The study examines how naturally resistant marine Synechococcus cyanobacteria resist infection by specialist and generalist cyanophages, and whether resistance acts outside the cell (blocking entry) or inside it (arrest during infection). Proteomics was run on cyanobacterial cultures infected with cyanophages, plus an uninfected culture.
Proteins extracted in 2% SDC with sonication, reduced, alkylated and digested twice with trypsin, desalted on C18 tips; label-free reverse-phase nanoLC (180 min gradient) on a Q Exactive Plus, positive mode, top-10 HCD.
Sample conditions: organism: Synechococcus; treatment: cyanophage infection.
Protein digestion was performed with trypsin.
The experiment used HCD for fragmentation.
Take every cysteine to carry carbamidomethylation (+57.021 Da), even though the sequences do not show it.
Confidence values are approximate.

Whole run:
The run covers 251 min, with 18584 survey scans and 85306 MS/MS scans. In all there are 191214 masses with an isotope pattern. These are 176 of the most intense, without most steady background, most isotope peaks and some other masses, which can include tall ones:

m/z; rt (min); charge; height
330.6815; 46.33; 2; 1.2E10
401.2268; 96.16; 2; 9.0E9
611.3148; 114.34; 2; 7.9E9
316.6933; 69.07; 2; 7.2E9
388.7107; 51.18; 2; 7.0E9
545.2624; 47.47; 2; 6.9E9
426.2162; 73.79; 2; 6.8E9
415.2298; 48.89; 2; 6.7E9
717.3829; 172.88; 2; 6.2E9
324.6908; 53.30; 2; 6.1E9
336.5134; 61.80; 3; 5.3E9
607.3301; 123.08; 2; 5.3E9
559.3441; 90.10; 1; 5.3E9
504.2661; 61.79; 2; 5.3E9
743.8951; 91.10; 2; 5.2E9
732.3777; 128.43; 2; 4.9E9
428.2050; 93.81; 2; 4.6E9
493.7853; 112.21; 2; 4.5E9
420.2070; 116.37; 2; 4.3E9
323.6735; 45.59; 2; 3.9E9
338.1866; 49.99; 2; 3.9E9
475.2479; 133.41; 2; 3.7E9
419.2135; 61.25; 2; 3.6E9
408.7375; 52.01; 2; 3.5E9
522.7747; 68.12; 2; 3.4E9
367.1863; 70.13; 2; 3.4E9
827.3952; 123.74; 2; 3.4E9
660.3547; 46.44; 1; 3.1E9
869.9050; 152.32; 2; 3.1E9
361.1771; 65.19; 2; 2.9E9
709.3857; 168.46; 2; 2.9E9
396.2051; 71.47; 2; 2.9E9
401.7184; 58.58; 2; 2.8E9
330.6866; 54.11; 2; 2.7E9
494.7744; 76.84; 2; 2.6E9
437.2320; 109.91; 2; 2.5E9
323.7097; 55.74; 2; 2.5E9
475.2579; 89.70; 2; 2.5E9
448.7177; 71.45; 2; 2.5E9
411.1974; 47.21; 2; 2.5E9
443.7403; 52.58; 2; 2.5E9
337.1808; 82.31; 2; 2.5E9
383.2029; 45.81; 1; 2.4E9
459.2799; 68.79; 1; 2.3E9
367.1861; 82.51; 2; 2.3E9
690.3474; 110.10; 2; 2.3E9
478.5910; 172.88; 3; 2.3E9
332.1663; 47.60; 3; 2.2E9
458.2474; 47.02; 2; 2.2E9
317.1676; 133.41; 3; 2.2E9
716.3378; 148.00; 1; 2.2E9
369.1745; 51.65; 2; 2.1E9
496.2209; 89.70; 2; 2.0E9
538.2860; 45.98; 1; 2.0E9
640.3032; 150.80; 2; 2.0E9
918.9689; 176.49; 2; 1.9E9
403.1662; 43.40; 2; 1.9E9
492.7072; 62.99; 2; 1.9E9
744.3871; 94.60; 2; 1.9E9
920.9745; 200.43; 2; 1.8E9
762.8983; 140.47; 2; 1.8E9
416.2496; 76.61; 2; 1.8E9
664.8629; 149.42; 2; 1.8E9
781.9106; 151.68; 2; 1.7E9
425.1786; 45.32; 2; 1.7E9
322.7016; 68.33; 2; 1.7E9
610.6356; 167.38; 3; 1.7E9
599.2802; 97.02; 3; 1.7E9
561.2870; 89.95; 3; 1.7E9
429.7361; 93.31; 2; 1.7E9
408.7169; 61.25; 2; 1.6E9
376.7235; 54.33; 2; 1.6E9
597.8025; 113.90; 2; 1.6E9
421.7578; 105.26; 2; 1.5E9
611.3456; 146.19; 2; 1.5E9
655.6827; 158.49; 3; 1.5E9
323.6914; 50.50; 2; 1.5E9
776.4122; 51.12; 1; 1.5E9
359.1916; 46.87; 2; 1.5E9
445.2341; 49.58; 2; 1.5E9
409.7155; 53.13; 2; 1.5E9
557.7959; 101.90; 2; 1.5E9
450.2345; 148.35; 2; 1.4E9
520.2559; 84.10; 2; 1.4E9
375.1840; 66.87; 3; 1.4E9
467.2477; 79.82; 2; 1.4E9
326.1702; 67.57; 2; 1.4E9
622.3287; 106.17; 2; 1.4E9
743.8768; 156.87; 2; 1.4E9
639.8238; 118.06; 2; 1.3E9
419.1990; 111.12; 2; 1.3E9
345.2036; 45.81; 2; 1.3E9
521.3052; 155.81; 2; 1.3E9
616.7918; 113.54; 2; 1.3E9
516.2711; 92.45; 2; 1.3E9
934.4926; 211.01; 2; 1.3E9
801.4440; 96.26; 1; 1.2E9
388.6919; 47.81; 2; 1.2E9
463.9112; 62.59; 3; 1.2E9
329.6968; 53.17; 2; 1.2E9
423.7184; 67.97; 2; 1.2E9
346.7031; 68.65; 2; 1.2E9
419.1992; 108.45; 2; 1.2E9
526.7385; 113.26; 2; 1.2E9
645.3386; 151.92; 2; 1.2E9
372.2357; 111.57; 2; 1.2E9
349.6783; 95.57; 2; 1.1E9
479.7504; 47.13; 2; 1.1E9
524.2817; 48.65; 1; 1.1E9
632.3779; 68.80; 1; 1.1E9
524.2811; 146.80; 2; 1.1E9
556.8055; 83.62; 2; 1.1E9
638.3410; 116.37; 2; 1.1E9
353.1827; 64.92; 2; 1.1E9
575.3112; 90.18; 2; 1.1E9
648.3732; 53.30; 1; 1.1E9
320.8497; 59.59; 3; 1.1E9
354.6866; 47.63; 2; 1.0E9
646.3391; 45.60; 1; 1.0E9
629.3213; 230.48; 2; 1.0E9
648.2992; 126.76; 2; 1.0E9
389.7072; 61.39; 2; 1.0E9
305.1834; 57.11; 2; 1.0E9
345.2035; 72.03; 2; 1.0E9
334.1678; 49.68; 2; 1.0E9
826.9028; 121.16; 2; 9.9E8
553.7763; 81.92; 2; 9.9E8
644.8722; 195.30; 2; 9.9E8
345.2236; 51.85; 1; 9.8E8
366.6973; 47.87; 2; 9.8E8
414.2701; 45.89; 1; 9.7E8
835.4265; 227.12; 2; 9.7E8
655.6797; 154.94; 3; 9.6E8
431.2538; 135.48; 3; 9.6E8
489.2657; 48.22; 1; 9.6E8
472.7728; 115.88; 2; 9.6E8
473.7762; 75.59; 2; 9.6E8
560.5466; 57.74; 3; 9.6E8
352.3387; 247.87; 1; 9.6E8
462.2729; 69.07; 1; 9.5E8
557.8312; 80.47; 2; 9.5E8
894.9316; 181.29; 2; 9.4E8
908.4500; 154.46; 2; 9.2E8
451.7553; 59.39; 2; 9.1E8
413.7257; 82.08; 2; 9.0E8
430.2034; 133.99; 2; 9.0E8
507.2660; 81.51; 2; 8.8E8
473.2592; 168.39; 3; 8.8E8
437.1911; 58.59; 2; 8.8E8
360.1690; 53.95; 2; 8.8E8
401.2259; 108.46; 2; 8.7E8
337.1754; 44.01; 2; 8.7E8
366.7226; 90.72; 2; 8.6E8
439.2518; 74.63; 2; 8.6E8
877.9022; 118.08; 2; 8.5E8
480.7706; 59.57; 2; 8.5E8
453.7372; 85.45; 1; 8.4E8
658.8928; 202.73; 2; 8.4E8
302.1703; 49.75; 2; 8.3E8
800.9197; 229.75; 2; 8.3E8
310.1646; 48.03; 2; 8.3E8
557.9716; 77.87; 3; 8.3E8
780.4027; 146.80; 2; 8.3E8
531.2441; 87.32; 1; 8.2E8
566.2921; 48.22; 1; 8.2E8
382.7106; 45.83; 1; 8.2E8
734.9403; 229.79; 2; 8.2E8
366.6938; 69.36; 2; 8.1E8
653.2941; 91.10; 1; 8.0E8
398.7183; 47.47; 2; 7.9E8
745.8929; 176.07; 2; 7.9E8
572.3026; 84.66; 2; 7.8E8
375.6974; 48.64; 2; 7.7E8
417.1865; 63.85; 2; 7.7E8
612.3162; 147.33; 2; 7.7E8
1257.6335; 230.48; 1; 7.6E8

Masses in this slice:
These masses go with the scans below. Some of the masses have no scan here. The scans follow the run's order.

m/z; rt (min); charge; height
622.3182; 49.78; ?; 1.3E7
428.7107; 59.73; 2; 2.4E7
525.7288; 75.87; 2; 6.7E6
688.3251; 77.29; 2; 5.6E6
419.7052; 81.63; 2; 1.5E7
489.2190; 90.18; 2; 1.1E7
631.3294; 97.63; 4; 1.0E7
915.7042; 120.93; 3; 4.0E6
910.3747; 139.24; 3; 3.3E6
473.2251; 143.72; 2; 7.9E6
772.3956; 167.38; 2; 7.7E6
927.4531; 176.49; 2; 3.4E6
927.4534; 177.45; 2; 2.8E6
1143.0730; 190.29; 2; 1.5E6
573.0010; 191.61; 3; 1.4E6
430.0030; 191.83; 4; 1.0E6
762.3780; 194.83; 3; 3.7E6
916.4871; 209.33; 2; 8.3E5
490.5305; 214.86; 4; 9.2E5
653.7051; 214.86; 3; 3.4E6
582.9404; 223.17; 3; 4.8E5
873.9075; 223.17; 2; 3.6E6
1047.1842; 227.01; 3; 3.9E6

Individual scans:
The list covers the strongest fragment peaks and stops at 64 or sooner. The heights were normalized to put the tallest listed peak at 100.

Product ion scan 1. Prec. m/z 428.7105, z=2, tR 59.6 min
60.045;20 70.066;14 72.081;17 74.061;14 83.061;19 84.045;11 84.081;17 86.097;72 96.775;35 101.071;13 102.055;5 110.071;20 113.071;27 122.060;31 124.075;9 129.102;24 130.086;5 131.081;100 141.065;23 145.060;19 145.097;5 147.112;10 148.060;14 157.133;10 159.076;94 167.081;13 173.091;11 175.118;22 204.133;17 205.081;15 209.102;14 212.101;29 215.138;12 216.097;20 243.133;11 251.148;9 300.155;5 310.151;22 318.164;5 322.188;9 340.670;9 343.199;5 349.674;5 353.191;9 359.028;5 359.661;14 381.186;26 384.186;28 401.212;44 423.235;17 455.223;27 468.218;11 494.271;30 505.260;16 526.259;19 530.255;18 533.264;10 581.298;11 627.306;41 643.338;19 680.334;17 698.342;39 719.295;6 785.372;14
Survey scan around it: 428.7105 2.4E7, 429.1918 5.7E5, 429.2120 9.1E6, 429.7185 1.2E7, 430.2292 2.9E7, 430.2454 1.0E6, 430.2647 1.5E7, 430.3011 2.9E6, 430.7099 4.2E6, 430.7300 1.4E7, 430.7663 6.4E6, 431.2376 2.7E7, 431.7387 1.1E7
Identified fragments: 148.060 y1+ +E; 205.081 y2+ +G; 318.164 y3+ +I; 455.223 y4+ +H; 526.259 y5+ +A; 627.306 y6+ +T; 698.342 y7+ +A; 349.674 y7++; 785.372 y8+ +S; 159.076 b2+ +AS; 300.155 y3-H2O+; 680.334 y7-H2O+; 340.670 y7-H2O++; 141.065 b2-H2O+; 212.101 b3-H2O+; 384.186 b5-H2O+; 131.081 a2+; 145.097 internal-AT-CO; 173.091 internal-AT; 209.102 internal-AH; 251.148 internal-HI; 310.151 internal-TAH; 322.188 internal-AHI; 381.186 internal-ATAH; 423.235 internal-TAHI; 60.045 imm S; 74.061 imm T; 84.045 imm E-H2O; 86.097 imm L/I; 102.055 imm E; 110.071 imm H
ID: ASATAHIGE, very high, 99%

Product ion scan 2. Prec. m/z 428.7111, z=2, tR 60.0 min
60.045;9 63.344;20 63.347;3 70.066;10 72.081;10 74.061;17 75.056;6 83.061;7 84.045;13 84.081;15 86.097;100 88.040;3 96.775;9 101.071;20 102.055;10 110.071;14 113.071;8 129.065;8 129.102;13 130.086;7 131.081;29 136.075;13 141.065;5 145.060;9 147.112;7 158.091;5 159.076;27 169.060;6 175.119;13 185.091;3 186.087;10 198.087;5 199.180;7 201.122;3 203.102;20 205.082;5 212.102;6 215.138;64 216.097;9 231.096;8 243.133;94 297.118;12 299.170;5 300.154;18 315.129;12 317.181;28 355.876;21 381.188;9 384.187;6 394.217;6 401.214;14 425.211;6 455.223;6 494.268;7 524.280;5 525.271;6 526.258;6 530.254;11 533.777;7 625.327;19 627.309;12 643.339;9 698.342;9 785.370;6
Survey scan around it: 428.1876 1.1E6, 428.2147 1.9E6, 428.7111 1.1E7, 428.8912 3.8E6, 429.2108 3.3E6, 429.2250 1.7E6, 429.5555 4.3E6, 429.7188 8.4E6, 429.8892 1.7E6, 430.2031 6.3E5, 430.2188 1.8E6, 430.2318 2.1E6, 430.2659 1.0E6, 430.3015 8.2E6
The same precursor as scan 1 and at about the same time. Recurring here: scan 1's b2+, y2+, y4+, y5+, y6+, y7+ and y8+.
Identified fragments: 205.082 y2+ +GE; 455.223 y4+ +HI; 526.258 y5+ +A; 627.309 y6+ +T; 698.342 y7+ +A; 785.370 y8+ +S; 159.076 b2+ +AS; 300.154 y3-H2O+; 141.065 b2-H2O+; 212.102 b3-H2O+; 384.187 b5-H2O+; 131.081 a2+; 381.188 internal-ATAH; 60.045 imm S; 74.061 imm T; 84.045 imm E-H2O; 86.097 imm L/I; 102.055 imm E; 110.071 imm H
ID: ASATAHIGE, very high, 99%

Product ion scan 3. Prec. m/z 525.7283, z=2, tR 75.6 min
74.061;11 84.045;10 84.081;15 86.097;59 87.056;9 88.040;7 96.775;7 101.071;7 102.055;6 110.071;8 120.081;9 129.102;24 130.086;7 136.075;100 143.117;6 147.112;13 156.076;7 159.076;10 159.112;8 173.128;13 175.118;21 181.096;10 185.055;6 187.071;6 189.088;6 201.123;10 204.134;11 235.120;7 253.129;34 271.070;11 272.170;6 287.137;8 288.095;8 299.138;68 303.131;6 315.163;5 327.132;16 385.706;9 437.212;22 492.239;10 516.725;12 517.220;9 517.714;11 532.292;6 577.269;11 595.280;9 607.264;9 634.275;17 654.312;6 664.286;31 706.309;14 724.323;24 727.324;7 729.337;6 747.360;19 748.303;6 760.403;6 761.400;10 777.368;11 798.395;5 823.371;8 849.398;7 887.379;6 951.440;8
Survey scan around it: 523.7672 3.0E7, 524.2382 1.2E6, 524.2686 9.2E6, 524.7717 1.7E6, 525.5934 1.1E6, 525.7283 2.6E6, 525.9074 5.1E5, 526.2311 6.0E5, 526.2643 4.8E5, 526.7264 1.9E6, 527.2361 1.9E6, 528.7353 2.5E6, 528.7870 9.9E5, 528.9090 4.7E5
Identified fragments: 156.076 y1+ +H; 253.129 y2+ +P; 437.212 y4+ +PS; 595.280 y6+ +GT; 724.323 y7+ +E; 887.379 y8+ +Y; 327.132 b2+ +YY; 577.269 y6-H2O+; 706.309 y7-H2O+; 299.138 a2+; 516.725 p-H2O++; 74.061 imm T; 84.045 imm E-H2O; 102.055 imm E; 110.071 imm H; 136.075 imm Y
ID: YYEGTPSPH, very high, 99%

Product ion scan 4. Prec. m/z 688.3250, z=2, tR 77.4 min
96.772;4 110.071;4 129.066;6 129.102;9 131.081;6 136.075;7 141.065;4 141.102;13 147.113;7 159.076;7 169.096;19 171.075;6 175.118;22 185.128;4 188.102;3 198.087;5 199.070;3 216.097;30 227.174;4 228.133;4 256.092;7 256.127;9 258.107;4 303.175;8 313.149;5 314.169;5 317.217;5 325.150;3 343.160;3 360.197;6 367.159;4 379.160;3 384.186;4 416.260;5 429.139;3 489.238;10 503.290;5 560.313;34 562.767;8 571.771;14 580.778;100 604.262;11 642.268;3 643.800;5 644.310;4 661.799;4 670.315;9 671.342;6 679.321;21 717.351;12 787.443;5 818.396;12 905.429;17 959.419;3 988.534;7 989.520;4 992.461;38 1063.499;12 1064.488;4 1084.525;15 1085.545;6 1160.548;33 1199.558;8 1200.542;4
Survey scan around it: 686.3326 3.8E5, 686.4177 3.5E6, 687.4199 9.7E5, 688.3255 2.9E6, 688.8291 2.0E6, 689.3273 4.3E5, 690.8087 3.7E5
Identified fragments: 175.118 y1+ +R; 303.175 y2+ +Q; 360.197 y3+ +G; 489.238 y4+ +E; 604.262 y5+ +D; 717.351 y6+ +L; 818.396 y7+ +T; 905.429 y8+ +S; 992.461 y9+ +S; 1063.499 y10+ +A; 1160.548 y11+ +P; 580.778 y11++; 216.097 b2+ +TN; 313.149 b3+ +P; 384.186 b4+ +A; 571.771 y11-H2O++; 198.087 b2-H2O+; 199.070 b2-NH3+; 367.159 b4-NH3+; 642.268 b7-NH3+; 188.102 a2+; 679.321 p-H2O++; 131.081 internal-AS-CO; 141.065 internal-AS-H2O; 141.102 internal-PA-CO; 159.076 internal-AS; 169.096 internal-PA; 256.127 internal-PAS; 343.160 internal-PASS
ID: TNPASSTLDEGQR, very high, 99%

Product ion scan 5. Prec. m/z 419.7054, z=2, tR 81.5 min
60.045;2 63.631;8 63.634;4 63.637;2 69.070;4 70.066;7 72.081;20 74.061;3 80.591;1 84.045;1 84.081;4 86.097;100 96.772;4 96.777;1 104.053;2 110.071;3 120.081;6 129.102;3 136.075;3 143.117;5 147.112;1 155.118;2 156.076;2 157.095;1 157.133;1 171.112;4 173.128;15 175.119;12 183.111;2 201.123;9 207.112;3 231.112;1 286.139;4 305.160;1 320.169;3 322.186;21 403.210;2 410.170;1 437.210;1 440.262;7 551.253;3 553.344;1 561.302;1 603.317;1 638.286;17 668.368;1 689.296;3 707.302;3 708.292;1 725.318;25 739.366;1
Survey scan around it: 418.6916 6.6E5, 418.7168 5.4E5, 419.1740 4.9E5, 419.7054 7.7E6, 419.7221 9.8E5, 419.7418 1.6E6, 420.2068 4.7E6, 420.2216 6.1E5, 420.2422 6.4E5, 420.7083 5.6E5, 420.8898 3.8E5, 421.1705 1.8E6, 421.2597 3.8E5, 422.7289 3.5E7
Identified fragments: 175.119 y1+ +R; 322.186 y2+ +F; 437.210 y3+ +D; 551.253 y4+ +N; 638.286 y5+ +S; 725.318 y6+ +S; 201.123 b2+ +IS; 305.160 y2-NH3+; 707.302 y6-H2O+; 708.292 y6-NH3+; 183.111 b2-H2O+; 173.128 a2+; 60.045 imm S; 86.097 imm L/I; 120.081 imm F
ID: ISSNDFR, very high, 99%

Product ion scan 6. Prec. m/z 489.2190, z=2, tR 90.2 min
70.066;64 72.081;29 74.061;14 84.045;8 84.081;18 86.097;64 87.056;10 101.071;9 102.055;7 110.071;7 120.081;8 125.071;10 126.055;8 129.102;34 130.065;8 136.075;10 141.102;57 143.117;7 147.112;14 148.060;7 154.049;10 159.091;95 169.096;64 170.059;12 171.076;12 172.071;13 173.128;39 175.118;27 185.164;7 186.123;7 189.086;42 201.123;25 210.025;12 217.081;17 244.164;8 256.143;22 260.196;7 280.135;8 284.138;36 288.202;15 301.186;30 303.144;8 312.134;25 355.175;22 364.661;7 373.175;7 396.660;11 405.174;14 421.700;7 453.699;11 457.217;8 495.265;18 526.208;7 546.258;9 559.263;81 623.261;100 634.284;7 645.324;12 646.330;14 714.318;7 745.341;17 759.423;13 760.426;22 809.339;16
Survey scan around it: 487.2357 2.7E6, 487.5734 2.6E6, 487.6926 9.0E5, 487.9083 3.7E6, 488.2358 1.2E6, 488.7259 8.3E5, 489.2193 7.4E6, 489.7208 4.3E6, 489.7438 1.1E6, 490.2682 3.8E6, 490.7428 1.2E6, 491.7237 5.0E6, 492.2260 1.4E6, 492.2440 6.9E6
Identified fragments: 175.118 y1+ +R; 526.208 y4+ +GM[Oxidation]M[Oxidation]; 623.261 y5+ +P; 312.134 y5++; 809.339 y6+ +W; 405.174 y6++; 453.699 y7++ +P; 169.096 b2+ +AP; 355.175 b3+ +W; 559.263 y5-CH4SO+; 280.135 y5-CH4SO++; 745.341 y6-CH4SO+; 373.175 y6-CH4SO++; 396.660 y6-NH3++; 421.700 y7-CH4SO++; 141.102 a2+; 457.217 p-CH4SO++; 70.066 imm P; 159.091 imm W
ID: APWPGM[Oxidation]M[Oxidation]R, very high, 98%

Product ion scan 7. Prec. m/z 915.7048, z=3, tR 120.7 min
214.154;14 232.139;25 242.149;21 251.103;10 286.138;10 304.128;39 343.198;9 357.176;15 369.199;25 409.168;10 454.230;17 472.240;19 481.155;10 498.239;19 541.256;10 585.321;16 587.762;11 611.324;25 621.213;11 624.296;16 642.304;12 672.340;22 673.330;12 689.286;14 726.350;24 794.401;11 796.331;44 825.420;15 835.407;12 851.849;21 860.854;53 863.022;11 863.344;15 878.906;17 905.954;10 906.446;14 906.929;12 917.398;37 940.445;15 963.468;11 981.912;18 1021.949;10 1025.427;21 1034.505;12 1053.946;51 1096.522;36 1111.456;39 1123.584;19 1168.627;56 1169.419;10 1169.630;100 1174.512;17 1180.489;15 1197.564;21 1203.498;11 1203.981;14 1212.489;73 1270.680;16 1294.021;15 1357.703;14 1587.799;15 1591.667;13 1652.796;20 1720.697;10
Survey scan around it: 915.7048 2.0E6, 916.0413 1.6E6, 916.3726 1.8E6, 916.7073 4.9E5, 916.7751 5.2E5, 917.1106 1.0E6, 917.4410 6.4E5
Identified fragments: 232.139 y2+ +GR; 369.199 y3+ +H; 498.239 y4+ +E; 611.324 y5+ +L; 726.350 y6+ +D; 825.420 y7+ +V; 940.445 y8+ +D; 1174.512 y10+ +SM[Oxidation]; 587.762 y10++; 1591.667 y15+; 796.331 y15++; 1720.697 y16+ +E; 860.854 y16++; 917.398 y17++ +I; 981.912 y18++ +E; 1025.427 y19++ +S; 1053.946 y20++ +G; 1111.456 y21++ +D; 1212.489 y23++ +SD; 1294.021 y24++ +Y; 409.168 b4+; 851.849 y16-H2O++; 1021.949 y20-CH4SO++; 1180.489 y23-CH4SO++; 1203.981 y23-NH3++; 304.128 b3-H2O+; 621.213 b6-H2O+; 251.103 internal-YS; 357.176 internal-IEGG; 481.155 internal-YSDD
ID: GTYSDDGSEIEGGSSESM[Oxidation]DVDLEHGR, very high, 99%

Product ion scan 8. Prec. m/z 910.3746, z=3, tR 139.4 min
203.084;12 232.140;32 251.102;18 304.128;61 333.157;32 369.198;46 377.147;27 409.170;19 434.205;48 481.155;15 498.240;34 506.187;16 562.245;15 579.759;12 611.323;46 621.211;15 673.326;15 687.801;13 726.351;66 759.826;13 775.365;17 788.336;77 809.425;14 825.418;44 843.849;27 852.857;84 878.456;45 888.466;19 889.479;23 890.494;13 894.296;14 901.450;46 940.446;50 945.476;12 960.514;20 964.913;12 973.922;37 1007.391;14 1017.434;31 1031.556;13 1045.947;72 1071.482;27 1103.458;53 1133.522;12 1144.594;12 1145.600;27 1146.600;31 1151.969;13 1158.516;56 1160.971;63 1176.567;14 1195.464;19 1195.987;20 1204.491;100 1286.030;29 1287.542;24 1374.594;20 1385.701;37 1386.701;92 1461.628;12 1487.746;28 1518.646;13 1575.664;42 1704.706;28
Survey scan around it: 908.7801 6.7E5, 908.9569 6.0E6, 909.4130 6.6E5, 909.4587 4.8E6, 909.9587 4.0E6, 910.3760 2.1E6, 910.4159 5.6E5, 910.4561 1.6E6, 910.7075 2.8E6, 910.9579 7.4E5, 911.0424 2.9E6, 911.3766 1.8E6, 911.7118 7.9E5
Against scan 7, this peptide measures about 15.99 Da lighter. The peaks in common include that scan's b4+, y2+, y3+, y4+, y5+, y6+, y7+ and y8+. Moved by the same mass, divided by the ion's charge: scan 7's y10+ to 1158.516, y10++ to 579.759, y15+ to 1575.664, y15++ to 788.336, y16+ to 1704.706.
Identified fragments: 232.140 y2+ +GR; 369.198 y3+ +H; 498.240 y4+ +E; 611.323 y5+ +L; 726.351 y6+ +D; 825.418 y7+ +V; 940.446 y8+ +D; 1071.482 y9+ +M; 1158.516 y10+ +S; 579.759 y10++; 1374.594 y12+ +SE; 687.801 y12++; 1461.628 y13+ +S; 1518.646 y14+ +G; 759.826 y14++; 1575.664 y15+ +G; 788.336 y15++; 1704.706 y16+ +E; 852.857 y16++; 973.922 y18++ +EI; 1017.434 y19++ +S; 1045.947 y20++ +G; 1103.458 y21++ +D; 1160.971 y22++ +D; 1204.491 y23++ +S; 1286.030 y24++ +Y; 409.170 b4+; 843.849 y16-H2O++; 964.913 y18-H2O++; 1151.969 y22-H2O++; 304.128 b3-H2O+; 506.187 b5-H2O+; 621.211 b6-H2O+; 1007.391 b10-H2O+; 251.102 internal-YS; 481.155 internal-YSDD
ID: GTYSDDGSEIEGGSSESMDVDLEHGR, very high, 99%

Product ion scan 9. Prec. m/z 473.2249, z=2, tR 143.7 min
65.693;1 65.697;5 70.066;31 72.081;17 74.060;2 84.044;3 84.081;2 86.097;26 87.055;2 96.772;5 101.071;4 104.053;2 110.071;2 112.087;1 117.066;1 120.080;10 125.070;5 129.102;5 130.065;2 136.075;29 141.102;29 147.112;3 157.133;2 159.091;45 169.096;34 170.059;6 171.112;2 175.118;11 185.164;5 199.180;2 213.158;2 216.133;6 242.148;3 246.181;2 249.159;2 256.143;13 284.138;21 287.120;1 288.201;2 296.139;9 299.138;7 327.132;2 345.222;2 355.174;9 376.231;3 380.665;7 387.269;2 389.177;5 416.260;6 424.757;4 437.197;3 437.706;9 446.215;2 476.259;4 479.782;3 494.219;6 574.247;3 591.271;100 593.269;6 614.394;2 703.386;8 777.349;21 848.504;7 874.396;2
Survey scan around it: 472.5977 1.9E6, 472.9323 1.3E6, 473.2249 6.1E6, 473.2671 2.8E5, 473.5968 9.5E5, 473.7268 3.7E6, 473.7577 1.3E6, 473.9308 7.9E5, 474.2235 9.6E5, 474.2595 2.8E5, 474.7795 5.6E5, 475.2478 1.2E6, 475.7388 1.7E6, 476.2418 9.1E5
Relative to scan 6, the neutral mass is about 31.99 Da lighter. Shared peaks include that scan's b2+, b3+ and y1+. Moved by the same mass, divided by the ion's charge: that scan's y4+ to 494.219, y5+ to 591.271, y5++ to 296.139, y6+ to 777.349, y6++ to 389.177.
Identified fragments: 175.118 y1+ +R; 437.197 y3+ +MM; 494.219 y4+ +G; 591.271 y5+ +P; 296.139 y5++; 777.349 y6+ +W; 389.177 y6++; 874.396 y7+ +P; 437.706 y7++; 169.096 b2+ +AP; 355.174 b3+ +W; 574.247 y5-NH3+; 380.665 y6-NH3++; 141.102 a2+; 256.143 internal-PW-CO; 284.138 internal-PW; 70.066 imm P; 104.053 imm M; 112.087 imm R-NH3; 159.091 imm W
ID: APWPGMMR, very high, 99%

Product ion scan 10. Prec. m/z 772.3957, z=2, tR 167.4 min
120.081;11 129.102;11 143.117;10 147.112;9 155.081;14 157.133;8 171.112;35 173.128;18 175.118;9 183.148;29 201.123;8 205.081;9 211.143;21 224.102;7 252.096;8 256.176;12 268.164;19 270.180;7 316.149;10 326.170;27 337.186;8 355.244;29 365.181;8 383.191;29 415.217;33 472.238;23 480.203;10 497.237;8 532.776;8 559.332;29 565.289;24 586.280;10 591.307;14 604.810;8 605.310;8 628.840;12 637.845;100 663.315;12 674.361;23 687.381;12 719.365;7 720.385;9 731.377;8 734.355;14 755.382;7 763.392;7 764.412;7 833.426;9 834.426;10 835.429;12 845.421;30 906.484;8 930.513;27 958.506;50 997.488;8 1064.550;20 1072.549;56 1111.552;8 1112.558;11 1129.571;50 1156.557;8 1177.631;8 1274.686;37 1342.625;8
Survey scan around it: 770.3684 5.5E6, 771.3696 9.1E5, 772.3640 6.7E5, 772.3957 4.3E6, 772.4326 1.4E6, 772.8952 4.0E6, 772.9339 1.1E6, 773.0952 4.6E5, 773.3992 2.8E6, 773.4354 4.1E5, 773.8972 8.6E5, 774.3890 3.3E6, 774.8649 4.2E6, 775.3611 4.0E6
Identified fragments: 205.081 y2+ +DA; 415.217 y4+ +PL; 472.238 y5+ +G; 586.280 y6+ +N; 256.176 b2+ +RV; 355.244 b3+ +V; 559.332 b5+ +GF; 674.361 b6+ +N[Deamidated]; 731.377 b7+ +G; 845.421 b8+ +N; 958.506 b9+ +I; 1072.549 b10+ +N; 1129.571 b11+ +G; 565.289 b11++; 1111.552 b11-H2O+; 604.810 b12-H2O++; 930.513 a9+; 763.392 p-H2O++; 155.081 internal-GP; 183.148 internal-PL-CO; 211.143 internal-PL; 268.164 internal-GPL; 326.170 internal-PLD; 383.191 internal-GPLD; 120.081 imm F; 605.310 b12-H2O++ 13C; 1112.558 b11-H2O+ 13C
ID: RVVGFN[Deamidated]GNINGPLDA, very high, 99%

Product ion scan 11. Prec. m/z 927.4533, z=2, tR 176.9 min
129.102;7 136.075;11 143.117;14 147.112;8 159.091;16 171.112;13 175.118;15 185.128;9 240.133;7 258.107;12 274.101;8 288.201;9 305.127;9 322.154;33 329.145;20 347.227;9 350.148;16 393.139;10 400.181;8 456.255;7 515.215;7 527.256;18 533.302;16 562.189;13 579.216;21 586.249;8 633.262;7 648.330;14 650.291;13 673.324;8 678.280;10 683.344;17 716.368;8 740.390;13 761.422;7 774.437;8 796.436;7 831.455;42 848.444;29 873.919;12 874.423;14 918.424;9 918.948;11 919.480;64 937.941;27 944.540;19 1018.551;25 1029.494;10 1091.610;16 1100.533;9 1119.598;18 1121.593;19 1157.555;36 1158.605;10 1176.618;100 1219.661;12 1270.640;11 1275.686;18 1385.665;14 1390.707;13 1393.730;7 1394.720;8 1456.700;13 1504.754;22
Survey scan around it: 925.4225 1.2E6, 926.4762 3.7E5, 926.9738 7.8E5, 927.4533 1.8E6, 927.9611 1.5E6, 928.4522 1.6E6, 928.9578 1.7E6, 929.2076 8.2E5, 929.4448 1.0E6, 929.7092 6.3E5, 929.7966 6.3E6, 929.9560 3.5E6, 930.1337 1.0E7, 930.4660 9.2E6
Identified fragments: 175.118 y1+ +R; 288.201 y2+ +I; 533.302 y5+ +TSG; 648.330 y6+ +D; 848.444 y8+ +SI; 919.480 y9+ +A; 1018.551 y10+ +V; 1119.598 y11+ +T; 1176.618 y12+ +G; 1275.686 y13+ +V; 1390.707 y14+ +D; 1504.754 y15+ +N; 350.148 b2+ +WY; 579.216 b4+ +ND; 678.280 b5+ +V; 1158.605 y12-H2O+; 562.189 b4-NH3+; 322.154 a2+; 650.291 a5+; 143.117 internal-VA-CO; 171.112 internal-VA; 329.145 internal-NDV; 393.139 internal-YND; 136.075 imm Y; 159.091 imm W
ID: WYNDVGTVASIDTSGIR, very high, 99%

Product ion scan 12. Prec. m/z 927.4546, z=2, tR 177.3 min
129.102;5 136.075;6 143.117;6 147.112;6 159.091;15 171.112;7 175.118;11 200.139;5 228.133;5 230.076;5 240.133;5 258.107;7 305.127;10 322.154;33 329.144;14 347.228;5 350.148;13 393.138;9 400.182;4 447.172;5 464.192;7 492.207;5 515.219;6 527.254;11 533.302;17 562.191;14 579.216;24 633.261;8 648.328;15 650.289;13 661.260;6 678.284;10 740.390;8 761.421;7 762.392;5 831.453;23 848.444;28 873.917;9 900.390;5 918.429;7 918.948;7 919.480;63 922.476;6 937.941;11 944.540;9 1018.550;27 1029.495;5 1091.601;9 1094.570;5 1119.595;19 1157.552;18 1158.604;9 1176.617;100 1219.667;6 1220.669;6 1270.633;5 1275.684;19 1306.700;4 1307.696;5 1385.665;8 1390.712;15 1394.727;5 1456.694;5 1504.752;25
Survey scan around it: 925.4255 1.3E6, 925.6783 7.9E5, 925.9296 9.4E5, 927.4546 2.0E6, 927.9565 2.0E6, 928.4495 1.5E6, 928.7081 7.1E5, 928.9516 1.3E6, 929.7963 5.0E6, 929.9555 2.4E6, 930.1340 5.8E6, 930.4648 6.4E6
The same precursor as scan 11 and at about the same time. Recurring here: that scan's y8+, y9+, y10+, y11+, y12+, y13+, y14+ and y15+.
Identified fragments: 175.118 y1+ +R; 533.302 y5+; 648.328 y6+ +D; 848.444 y8+ +SI; 919.480 y9+ +A; 1018.550 y10+ +V; 1119.595 y11+ +T; 1176.617 y12+ +G; 1275.684 y13+ +V; 1390.712 y14+ +D; 1504.752 y15+ +N; 350.148 b2+ +WY; 464.192 b3+ +N; 579.216 b4+ +D; 678.284 b5+ +V; 1158.604 y12-H2O+; 562.191 b4-NH3+; 661.260 b5-NH3+; 322.154 a2+; 650.289 a5+; 143.117 internal-VA-CO; 171.112 internal-VA; 230.076 internal-ND; 329.144 internal-NDV; 393.138 internal-YND; 492.207 internal-YNDV; 136.075 imm Y; 159.091 imm W
ID: WYNDVGTVASIDTSGIR, very high, 99%

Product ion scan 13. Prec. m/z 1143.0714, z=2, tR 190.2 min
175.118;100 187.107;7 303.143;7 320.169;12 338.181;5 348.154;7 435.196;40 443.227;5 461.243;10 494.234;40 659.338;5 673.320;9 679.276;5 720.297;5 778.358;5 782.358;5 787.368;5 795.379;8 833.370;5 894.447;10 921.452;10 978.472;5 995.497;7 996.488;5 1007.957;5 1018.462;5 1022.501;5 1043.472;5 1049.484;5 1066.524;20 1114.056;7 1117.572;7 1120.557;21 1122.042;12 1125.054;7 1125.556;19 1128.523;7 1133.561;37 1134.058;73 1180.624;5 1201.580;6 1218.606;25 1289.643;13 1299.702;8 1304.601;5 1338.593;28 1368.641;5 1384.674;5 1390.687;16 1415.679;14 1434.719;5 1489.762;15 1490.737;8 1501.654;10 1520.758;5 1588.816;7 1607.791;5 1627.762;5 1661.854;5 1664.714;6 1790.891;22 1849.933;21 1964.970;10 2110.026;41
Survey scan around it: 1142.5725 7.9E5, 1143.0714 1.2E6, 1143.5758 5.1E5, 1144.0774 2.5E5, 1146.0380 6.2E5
Identified fragments: 175.118 y1+ +R; 494.234 y4+ +GFD; 921.452 y8+; 1218.606 y11+ +PSI; 1289.643 y12+ +A; 1390.687 y13+ +T; 1489.762 y14+ +V; 1588.816 y15+ +V; 1849.933 y17+ +NF; 1964.970 y18+ +D; 320.169 b2+ +YR; 435.196 b3+ +D; 795.379 b6+ +NFV; 894.447 b7+ +V; 995.497 b8+ +T; 1066.524 b9+ +A; 1434.719 b13+; 1661.854 b15+ +LN; 1790.891 b16+ +E; 2110.026 b19+ +GFD; 720.297 y6-NH3+; 833.370 y7-NH3+; 1201.580 y11-NH3+; 303.143 b2-NH3+; 679.276 b5-NH3+; 778.358 b6-NH3+; 978.472 b8-NH3+; 1133.561 p-H2O++; 1134.058 p-NH3++
ID: YRDNFVVTAPSIALNEGFDR picked at isotope +1, very high, 99%

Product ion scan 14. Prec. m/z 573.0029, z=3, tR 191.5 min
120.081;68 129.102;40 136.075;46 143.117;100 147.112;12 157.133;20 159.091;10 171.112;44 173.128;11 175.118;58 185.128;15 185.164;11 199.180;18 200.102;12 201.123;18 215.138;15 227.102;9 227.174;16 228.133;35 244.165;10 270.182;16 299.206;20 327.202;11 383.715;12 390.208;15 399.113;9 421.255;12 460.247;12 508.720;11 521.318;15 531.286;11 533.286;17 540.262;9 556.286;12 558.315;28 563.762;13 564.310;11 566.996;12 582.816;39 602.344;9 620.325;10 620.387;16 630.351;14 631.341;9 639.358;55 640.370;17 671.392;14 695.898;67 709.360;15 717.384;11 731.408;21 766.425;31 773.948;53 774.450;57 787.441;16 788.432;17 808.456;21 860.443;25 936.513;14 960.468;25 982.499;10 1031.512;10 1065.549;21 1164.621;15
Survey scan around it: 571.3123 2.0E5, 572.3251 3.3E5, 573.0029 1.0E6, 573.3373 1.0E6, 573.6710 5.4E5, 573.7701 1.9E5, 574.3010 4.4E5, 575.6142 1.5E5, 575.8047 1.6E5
Identified fragments: 175.118 y1+ +R; 421.255 y3+ +FV; 558.315 y4+ +H; 671.392 y5+ +L; 808.456 y6+ +H; 936.513 y7+ +Q; 1065.549 y8+ +E; 533.286 y8++; 1164.621 y9+ +V; 582.816 y9++; 639.358 y10++ +L; 695.898 y11++ +L; 773.948 y13++ +GV; 171.112 b2+ +GI; 228.133 b3+ +G; 327.202 b4+ +V; 460.247 y7-NH3++; 630.351 y10-H2O++; 143.117 a2+; 299.206 a4+; 566.996 p-H2O+++; 199.180 internal-LL-CO; 227.174 internal-LL; 270.182 internal-IGV; 120.081 imm F; 774.450 y13++ 13C
ID: GIGVLLVEQHLHFVR, very high, 99%

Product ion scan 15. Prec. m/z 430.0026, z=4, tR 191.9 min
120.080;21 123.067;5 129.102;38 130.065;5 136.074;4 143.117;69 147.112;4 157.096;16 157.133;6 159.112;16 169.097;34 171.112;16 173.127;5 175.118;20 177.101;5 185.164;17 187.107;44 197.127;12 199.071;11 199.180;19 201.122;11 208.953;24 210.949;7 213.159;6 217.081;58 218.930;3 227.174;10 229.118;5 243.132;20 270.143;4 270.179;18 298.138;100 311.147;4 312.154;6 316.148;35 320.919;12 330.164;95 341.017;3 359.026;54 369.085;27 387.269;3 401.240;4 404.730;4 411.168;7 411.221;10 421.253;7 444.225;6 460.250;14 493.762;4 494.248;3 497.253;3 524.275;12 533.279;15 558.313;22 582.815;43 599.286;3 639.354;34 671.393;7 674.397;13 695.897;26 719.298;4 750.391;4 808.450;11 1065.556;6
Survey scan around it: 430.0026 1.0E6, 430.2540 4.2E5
The same neutral mass as scan 14, at another charge and at about the same time. Recurring here: that scan's y4+, y5+, y6+, y8+, y8++, y9++, y10++ and y11++.
Identified fragments: 175.118 y1+ +R; 421.253 y3+ +FV; 558.313 y4+ +H; 671.393 y5+ +L; 808.450 y6+ +H; 404.730 y6++; 1065.556 y8+ +EQ; 533.279 y8++; 582.815 y9++ +V; 639.354 y10++ +L; 695.897 y11++ +L; 171.112 b2+ +GI; 460.250 y7-NH3++; 524.275 y8-H2O++; 143.117 a2+; 270.179 internal-IGV; 120.080 imm F
ID: GIGVLLVEQHLHFVR, very high, 99%

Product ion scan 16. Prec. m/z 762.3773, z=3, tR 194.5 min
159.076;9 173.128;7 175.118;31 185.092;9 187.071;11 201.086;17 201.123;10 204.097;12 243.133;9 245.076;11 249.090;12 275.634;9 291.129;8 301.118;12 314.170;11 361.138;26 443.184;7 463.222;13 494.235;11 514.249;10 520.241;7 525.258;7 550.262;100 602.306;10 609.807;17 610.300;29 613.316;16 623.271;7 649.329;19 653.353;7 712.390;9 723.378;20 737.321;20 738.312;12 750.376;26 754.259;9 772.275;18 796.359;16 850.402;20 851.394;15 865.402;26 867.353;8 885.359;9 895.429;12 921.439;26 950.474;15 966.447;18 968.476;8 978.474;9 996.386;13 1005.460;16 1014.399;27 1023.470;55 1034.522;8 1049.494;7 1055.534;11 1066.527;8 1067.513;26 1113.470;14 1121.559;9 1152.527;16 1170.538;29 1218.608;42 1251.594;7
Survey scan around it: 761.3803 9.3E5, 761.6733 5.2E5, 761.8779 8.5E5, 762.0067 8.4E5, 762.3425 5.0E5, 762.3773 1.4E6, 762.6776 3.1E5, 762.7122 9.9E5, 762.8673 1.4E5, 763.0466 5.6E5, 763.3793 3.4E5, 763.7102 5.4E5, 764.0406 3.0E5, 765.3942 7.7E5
Identified fragments: 175.118 y1+ +R; 494.235 y4+ +GFD; 623.271 y5+ +E; 737.321 y6+ +N; 850.402 y7+ +L; 921.439 y8+ +A; 1034.522 y9+ +I; 1121.559 y10+ +S; 1218.608 y11+ +P; 609.807 y11++; 796.359 b6+; 895.429 b7+ +V; 1067.513 b9+ +TA; 1251.594 b11+ +PS; 978.474 b8-H2O+; 1049.494 b9-H2O+; 525.258 b9-H2O++
ID: YRDN[Deamidated]FVVTAPSIALNEGFDR, high, 90%

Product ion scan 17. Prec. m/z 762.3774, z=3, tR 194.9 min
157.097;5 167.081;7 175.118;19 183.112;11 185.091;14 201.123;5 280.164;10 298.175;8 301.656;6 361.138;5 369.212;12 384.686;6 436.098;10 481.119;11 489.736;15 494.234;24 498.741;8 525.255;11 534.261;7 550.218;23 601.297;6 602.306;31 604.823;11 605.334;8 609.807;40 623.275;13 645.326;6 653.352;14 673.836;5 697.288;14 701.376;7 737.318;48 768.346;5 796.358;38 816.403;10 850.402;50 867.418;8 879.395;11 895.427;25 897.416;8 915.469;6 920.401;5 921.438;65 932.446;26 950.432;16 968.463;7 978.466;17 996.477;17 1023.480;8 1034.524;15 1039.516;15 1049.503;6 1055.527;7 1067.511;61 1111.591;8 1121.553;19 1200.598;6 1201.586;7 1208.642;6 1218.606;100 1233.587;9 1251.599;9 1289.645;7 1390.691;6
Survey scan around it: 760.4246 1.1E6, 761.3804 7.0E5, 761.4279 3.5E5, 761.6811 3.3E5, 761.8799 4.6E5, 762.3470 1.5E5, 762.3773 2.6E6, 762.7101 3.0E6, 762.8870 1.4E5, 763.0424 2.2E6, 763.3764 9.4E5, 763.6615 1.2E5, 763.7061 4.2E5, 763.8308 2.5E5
Same precursor as scan 16 and at about the same time. The peaks in common include that scan's y5+, y6+, y7+, y8+, y9+, y10+, y11+ and y11++.
Identified fragments: 175.118 y1+ +R; 494.234 y4+ +GFD; 623.275 y5+ +E; 737.318 y6+ +N; 850.402 y7+ +L; 921.438 y8+ +A; 1034.524 y9+ +I; 1121.553 y10+ +S; 1218.606 y11+ +P; 609.807 y11++; 1289.645 y12+ +A; 645.326 y12++; 1390.691 y13+ +T; 550.218 b4+; 697.288 b5+ +F; 796.358 b6+ +V; 895.427 b7+ +V; 996.477 b8+ +T; 498.741 b8++; 1067.511 b9+ +A; 534.261 b9++; 1251.599 b11+ +PS; 1200.598 y11-H2O+; 1201.586 y11-NH3+; 601.297 y11-NH3++; 978.466 b8-H2O+; 489.736 b8-H2O++; 1049.503 b9-H2O+; 525.255 b9-H2O++; 1233.587 b11-H2O+; 673.836 b12-H2O++; 1039.516 a9+; 157.097 internal-PS-CO; 167.081 internal-PS-H2O; 183.112 internal-VT-H2O; 185.091 internal-PS; 201.123 internal-VT; 280.164 internal-PSI-H2O; 298.175 internal-PSI; 369.212 internal-VTAP
ID: YRDN[Deamidated]FVVTAPSIALNEGFDR, high, 95%

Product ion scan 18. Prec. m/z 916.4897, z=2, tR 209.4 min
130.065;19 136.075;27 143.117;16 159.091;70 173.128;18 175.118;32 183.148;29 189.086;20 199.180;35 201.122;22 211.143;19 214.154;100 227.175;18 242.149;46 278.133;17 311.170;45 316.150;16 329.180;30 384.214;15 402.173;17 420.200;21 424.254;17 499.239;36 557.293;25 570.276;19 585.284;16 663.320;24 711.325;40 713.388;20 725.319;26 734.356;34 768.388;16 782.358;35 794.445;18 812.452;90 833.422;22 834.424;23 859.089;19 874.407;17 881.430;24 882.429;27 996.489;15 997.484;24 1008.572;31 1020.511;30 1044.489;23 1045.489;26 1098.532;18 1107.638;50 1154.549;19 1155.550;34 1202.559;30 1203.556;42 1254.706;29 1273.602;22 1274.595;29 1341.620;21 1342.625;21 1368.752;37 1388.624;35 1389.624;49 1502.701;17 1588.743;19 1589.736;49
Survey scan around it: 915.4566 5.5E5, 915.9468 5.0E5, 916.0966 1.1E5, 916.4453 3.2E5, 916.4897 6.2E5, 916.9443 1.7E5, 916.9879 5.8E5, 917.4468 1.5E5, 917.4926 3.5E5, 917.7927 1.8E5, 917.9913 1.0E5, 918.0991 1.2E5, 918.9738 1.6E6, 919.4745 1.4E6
Identified fragments: 278.133 y3+ +TSA; 725.319 y7+; 1020.511 y10+ +PVV; 227.175 b2+ +LI; 585.284 b5+ +DQD; 713.388 b6+ +K; 812.452 b7+ +V; 1008.572 b9+ +PV; 1107.638 b10+ +V; 1254.706 b11+ +F; 1368.752 b13+ +GG; 1588.743 y15-NH3+; 794.445 b7-H2O+; 199.180 a2+; 557.293 a5+; 402.173 internal-GGWT; 159.091 imm W
ID: LIDQDKVPVVFGGWTSA, high, 90%

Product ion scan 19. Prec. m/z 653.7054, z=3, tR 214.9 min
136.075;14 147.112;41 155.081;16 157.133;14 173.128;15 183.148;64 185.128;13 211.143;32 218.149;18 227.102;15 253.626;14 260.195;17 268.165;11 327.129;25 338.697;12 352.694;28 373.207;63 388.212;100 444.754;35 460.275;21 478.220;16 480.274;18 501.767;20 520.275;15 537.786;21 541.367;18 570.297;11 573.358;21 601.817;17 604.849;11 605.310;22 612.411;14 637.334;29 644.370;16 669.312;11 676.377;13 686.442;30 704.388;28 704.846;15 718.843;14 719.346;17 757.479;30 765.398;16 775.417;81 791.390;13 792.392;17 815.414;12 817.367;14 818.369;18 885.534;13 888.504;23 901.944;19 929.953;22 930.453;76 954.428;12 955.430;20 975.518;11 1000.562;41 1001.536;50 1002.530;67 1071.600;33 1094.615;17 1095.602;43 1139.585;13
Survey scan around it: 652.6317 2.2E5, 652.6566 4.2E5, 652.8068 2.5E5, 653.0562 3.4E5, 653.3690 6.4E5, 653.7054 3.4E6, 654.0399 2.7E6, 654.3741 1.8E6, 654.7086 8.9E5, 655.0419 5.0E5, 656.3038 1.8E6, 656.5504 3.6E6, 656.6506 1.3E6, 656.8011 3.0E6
Identified fragments: 147.112 y1+ +K; 260.195 y2+ +L; 460.275 y4+ +AE; 573.358 y5+ +L; 686.442 y6+ +L; 757.479 y7+ +A; 885.534 y8+ +Q; 1000.562 y9+ +D; 1071.600 y10+ +A; 253.626 b4++; 605.310 b5+ +V; 704.388 b6+ +V; 352.694 b6++; 775.417 b7+ +A; 388.212 b7++; 888.504 b8+ +L; 444.754 b8++; 480.274 b9++ +A; 537.786 b10++ +D; 601.817 b11++ +Q; 637.334 b12++ +A; 373.207 b3-H2O+; 157.133 internal-AL-CO; 185.128 internal-AL
ID: HRPDVVALADQALLAELK, very high, 99%

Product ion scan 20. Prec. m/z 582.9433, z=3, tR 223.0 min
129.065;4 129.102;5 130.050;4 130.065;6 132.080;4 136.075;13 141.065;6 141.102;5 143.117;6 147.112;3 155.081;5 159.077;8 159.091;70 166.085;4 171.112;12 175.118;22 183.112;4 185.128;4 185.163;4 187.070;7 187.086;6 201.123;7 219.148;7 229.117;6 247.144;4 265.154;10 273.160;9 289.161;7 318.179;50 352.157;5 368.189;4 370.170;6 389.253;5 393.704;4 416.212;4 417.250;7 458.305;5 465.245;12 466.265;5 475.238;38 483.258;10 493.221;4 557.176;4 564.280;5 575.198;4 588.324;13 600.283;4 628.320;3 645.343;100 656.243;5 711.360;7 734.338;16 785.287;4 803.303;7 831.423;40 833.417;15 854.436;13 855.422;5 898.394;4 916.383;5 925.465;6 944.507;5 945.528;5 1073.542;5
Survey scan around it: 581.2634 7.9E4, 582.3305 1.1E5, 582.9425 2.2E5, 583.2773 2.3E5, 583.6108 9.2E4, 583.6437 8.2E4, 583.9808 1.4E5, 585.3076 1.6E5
Identified fragments: 175.118 y1+ +R; 289.161 y2+ +N; 475.238 y3+ +W; 588.324 y4+ +L; 645.343 y5+ +G; 831.423 y6+ +W; 416.212 y6++; 944.507 y7+ +L; 1073.542 y8+ +E; 187.070 b2+ +AD; 575.198 b6+; 803.303 b8+ +VE; 916.383 b9+ +L; 628.320 y5-NH3+; 557.176 b6-H2O+; 656.243 b7-H2O+; 785.287 b8-H2O+; 159.077 a2+; 143.117 internal-GL-CO; 171.112 internal-GL; 201.123 internal-EV-CO; 229.117 internal-EV; 159.091 imm W
ID: ADDGSEVELWGLWNR, high, 90%

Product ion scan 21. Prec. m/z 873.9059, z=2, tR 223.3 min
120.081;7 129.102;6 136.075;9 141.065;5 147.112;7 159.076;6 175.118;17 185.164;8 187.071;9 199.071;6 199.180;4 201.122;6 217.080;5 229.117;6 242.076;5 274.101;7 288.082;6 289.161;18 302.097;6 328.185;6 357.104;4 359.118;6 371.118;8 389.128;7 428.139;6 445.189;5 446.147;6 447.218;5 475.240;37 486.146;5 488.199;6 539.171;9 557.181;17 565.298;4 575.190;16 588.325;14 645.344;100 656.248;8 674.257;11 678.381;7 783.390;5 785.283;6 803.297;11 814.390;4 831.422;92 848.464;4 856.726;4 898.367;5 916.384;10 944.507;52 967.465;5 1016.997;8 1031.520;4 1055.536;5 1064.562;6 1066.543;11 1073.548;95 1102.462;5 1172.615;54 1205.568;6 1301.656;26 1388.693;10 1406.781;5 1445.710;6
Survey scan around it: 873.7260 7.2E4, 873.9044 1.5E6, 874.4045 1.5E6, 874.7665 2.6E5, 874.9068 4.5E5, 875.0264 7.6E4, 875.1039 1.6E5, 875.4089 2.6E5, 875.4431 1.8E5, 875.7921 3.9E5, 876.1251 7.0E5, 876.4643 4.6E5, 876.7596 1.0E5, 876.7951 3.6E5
Same neutral mass as scan 20, in a different charge state and at about the same time. The peaks in common include that scan's y1+, y2+, y3+, y4+, y5+, y6+, y7+ and y8+.
Identified fragments: 175.118 y1+ +R; 289.161 y2+ +N; 475.240 y3+ +W; 588.325 y4+ +L; 645.344 y5+ +G; 831.422 y6+ +W; 944.507 y7+ +L; 1073.548 y8+ +E; 1172.615 y9+ +V; 1301.656 y10+ +E; 1388.693 y11+ +S; 1445.710 y12+ +G; 187.071 b2+ +AD; 302.097 b3+ +D; 359.118 b4+ +G; 446.147 b5+ +S; 575.190 b6+ +E; 674.257 b7+ +V; 803.297 b8+ +E; 916.384 b9+ +L; 1102.462 b10+ +W; 814.390 y6-NH3+; 1055.536 y8-H2O+; 428.139 b5-H2O+; 557.181 b6-H2O+; 656.248 b7-H2O+; 898.367 b9-H2O+; 159.076 a2+; 274.101 a3+; 199.071 internal-SE-H2O; 201.122 internal-EV-CO; 217.080 internal-SE; 229.117 internal-EV; 288.082 internal-DDG; 389.128 internal-DGSE; 445.189 internal-SEVE
ID: ADDGSEVELWGLWNR, very high, 99%

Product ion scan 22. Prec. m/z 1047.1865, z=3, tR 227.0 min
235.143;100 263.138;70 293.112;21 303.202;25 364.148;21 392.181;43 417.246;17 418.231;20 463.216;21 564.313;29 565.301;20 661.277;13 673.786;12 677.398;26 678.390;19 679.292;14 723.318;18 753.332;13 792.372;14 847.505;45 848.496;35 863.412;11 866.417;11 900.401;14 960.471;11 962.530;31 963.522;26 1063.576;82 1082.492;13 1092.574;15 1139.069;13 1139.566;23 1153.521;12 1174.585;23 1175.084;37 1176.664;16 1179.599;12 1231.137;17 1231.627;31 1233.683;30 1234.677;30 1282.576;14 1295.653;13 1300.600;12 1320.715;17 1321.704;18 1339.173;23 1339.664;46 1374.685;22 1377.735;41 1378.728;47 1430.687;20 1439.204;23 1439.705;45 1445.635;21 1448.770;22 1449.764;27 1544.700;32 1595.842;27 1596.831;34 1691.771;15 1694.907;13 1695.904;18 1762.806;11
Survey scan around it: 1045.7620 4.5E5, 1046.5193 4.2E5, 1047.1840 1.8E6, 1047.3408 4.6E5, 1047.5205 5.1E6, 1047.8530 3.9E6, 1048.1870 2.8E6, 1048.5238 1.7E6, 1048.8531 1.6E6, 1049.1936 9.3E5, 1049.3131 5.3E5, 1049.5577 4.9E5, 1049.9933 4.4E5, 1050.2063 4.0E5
Identified fragments: 303.202 y3+ +GVK; 417.246 y4+ +N; 564.313 y5+ +F; 677.398 y6+ +L; 847.505 y8+ +GL; 962.530 y9+ +D; 1063.576 y10+ +T; 1176.664 y11+ +I; 1233.683 y12+ +G; 1320.715 y13+ +S; 1377.735 y14+ +G; 1448.770 y15+ +A; 1595.842 y16+ +F; 1694.907 y17+ +V; 1139.069 y22++; 1174.585 y23++ +A; 1231.137 y24++ +L; 1295.653 y25++ +E; 1339.173 y26++ +S; 1374.685 y27++ +A; 1439.204 y28++ +E; 263.138 b2+ +VY; 392.181 b3+ +E; 463.216 b4+ +A; 679.292 b6+ +SE; 792.372 b7+ +L; 863.412 b8+ +A; 673.786 b12++; 1445.635 b13+ +V; 723.318 b13++; 1544.700 b14+ +V; 1691.771 b15+ +F; 1762.806 b16+ +A; 1430.687 y28-NH3++; 661.277 b6-H2O+; 235.143 a2+; 293.112 internal-YE; 364.148 internal-YEA; 1139.566 y22++ 13C; 1175.084 y23++ 13C; 1234.677 y12+ 13C; 1339.664 y26++ 13C; 1378.728 y14+ 13C; 1439.705 y28++ 13C; 1449.764 y15+ 13C; 1695.904 y17+ 13C
ID: VYEASELACGEHVVFAGSGITDGLLFNGVK, very high, 99%

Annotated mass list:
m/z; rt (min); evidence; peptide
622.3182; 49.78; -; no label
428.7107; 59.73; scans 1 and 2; ASATAHIGE
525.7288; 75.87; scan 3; YYEGTPSPH
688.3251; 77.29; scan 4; TNPASSTLDEGQR
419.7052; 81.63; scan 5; ISSNDFR
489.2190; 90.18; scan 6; APWPGM[Oxidation]M[Oxidation]R
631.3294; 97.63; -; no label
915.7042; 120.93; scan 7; GTYSDDGSEIEGGSSESM[Oxidation]DVDLEHGR
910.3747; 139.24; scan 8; GTYSDDGSEIEGGSSESMDVDLEHGR
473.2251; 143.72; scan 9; APWPGMMR
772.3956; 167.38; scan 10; RVVGFN[Deamidated]GNINGPLDA
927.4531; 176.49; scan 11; WYNDVGTVASIDTSGIR
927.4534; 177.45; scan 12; WYNDVGTVASIDTSGIR
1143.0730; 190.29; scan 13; YRDNFVVTAPSIALNEGFDR picked at isotope +1
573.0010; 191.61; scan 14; GIGVLLVEQHLHFVR
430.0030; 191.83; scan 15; GIGVLLVEQHLHFVR
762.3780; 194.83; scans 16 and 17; YRDN[Deamidated]FVVTAPSIALNEGFDR
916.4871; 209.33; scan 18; LIDQDKVPVVFGGWTSA
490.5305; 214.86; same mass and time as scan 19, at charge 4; HRPDVVALADQALLAELK
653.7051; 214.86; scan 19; HRPDVVALADQALLAELK
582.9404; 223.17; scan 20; ADDGSEVELWGLWNR
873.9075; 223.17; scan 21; ADDGSEVELWGLWNR
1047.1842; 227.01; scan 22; VYEASELACGEHVVFAGSGITDGLLFNGVK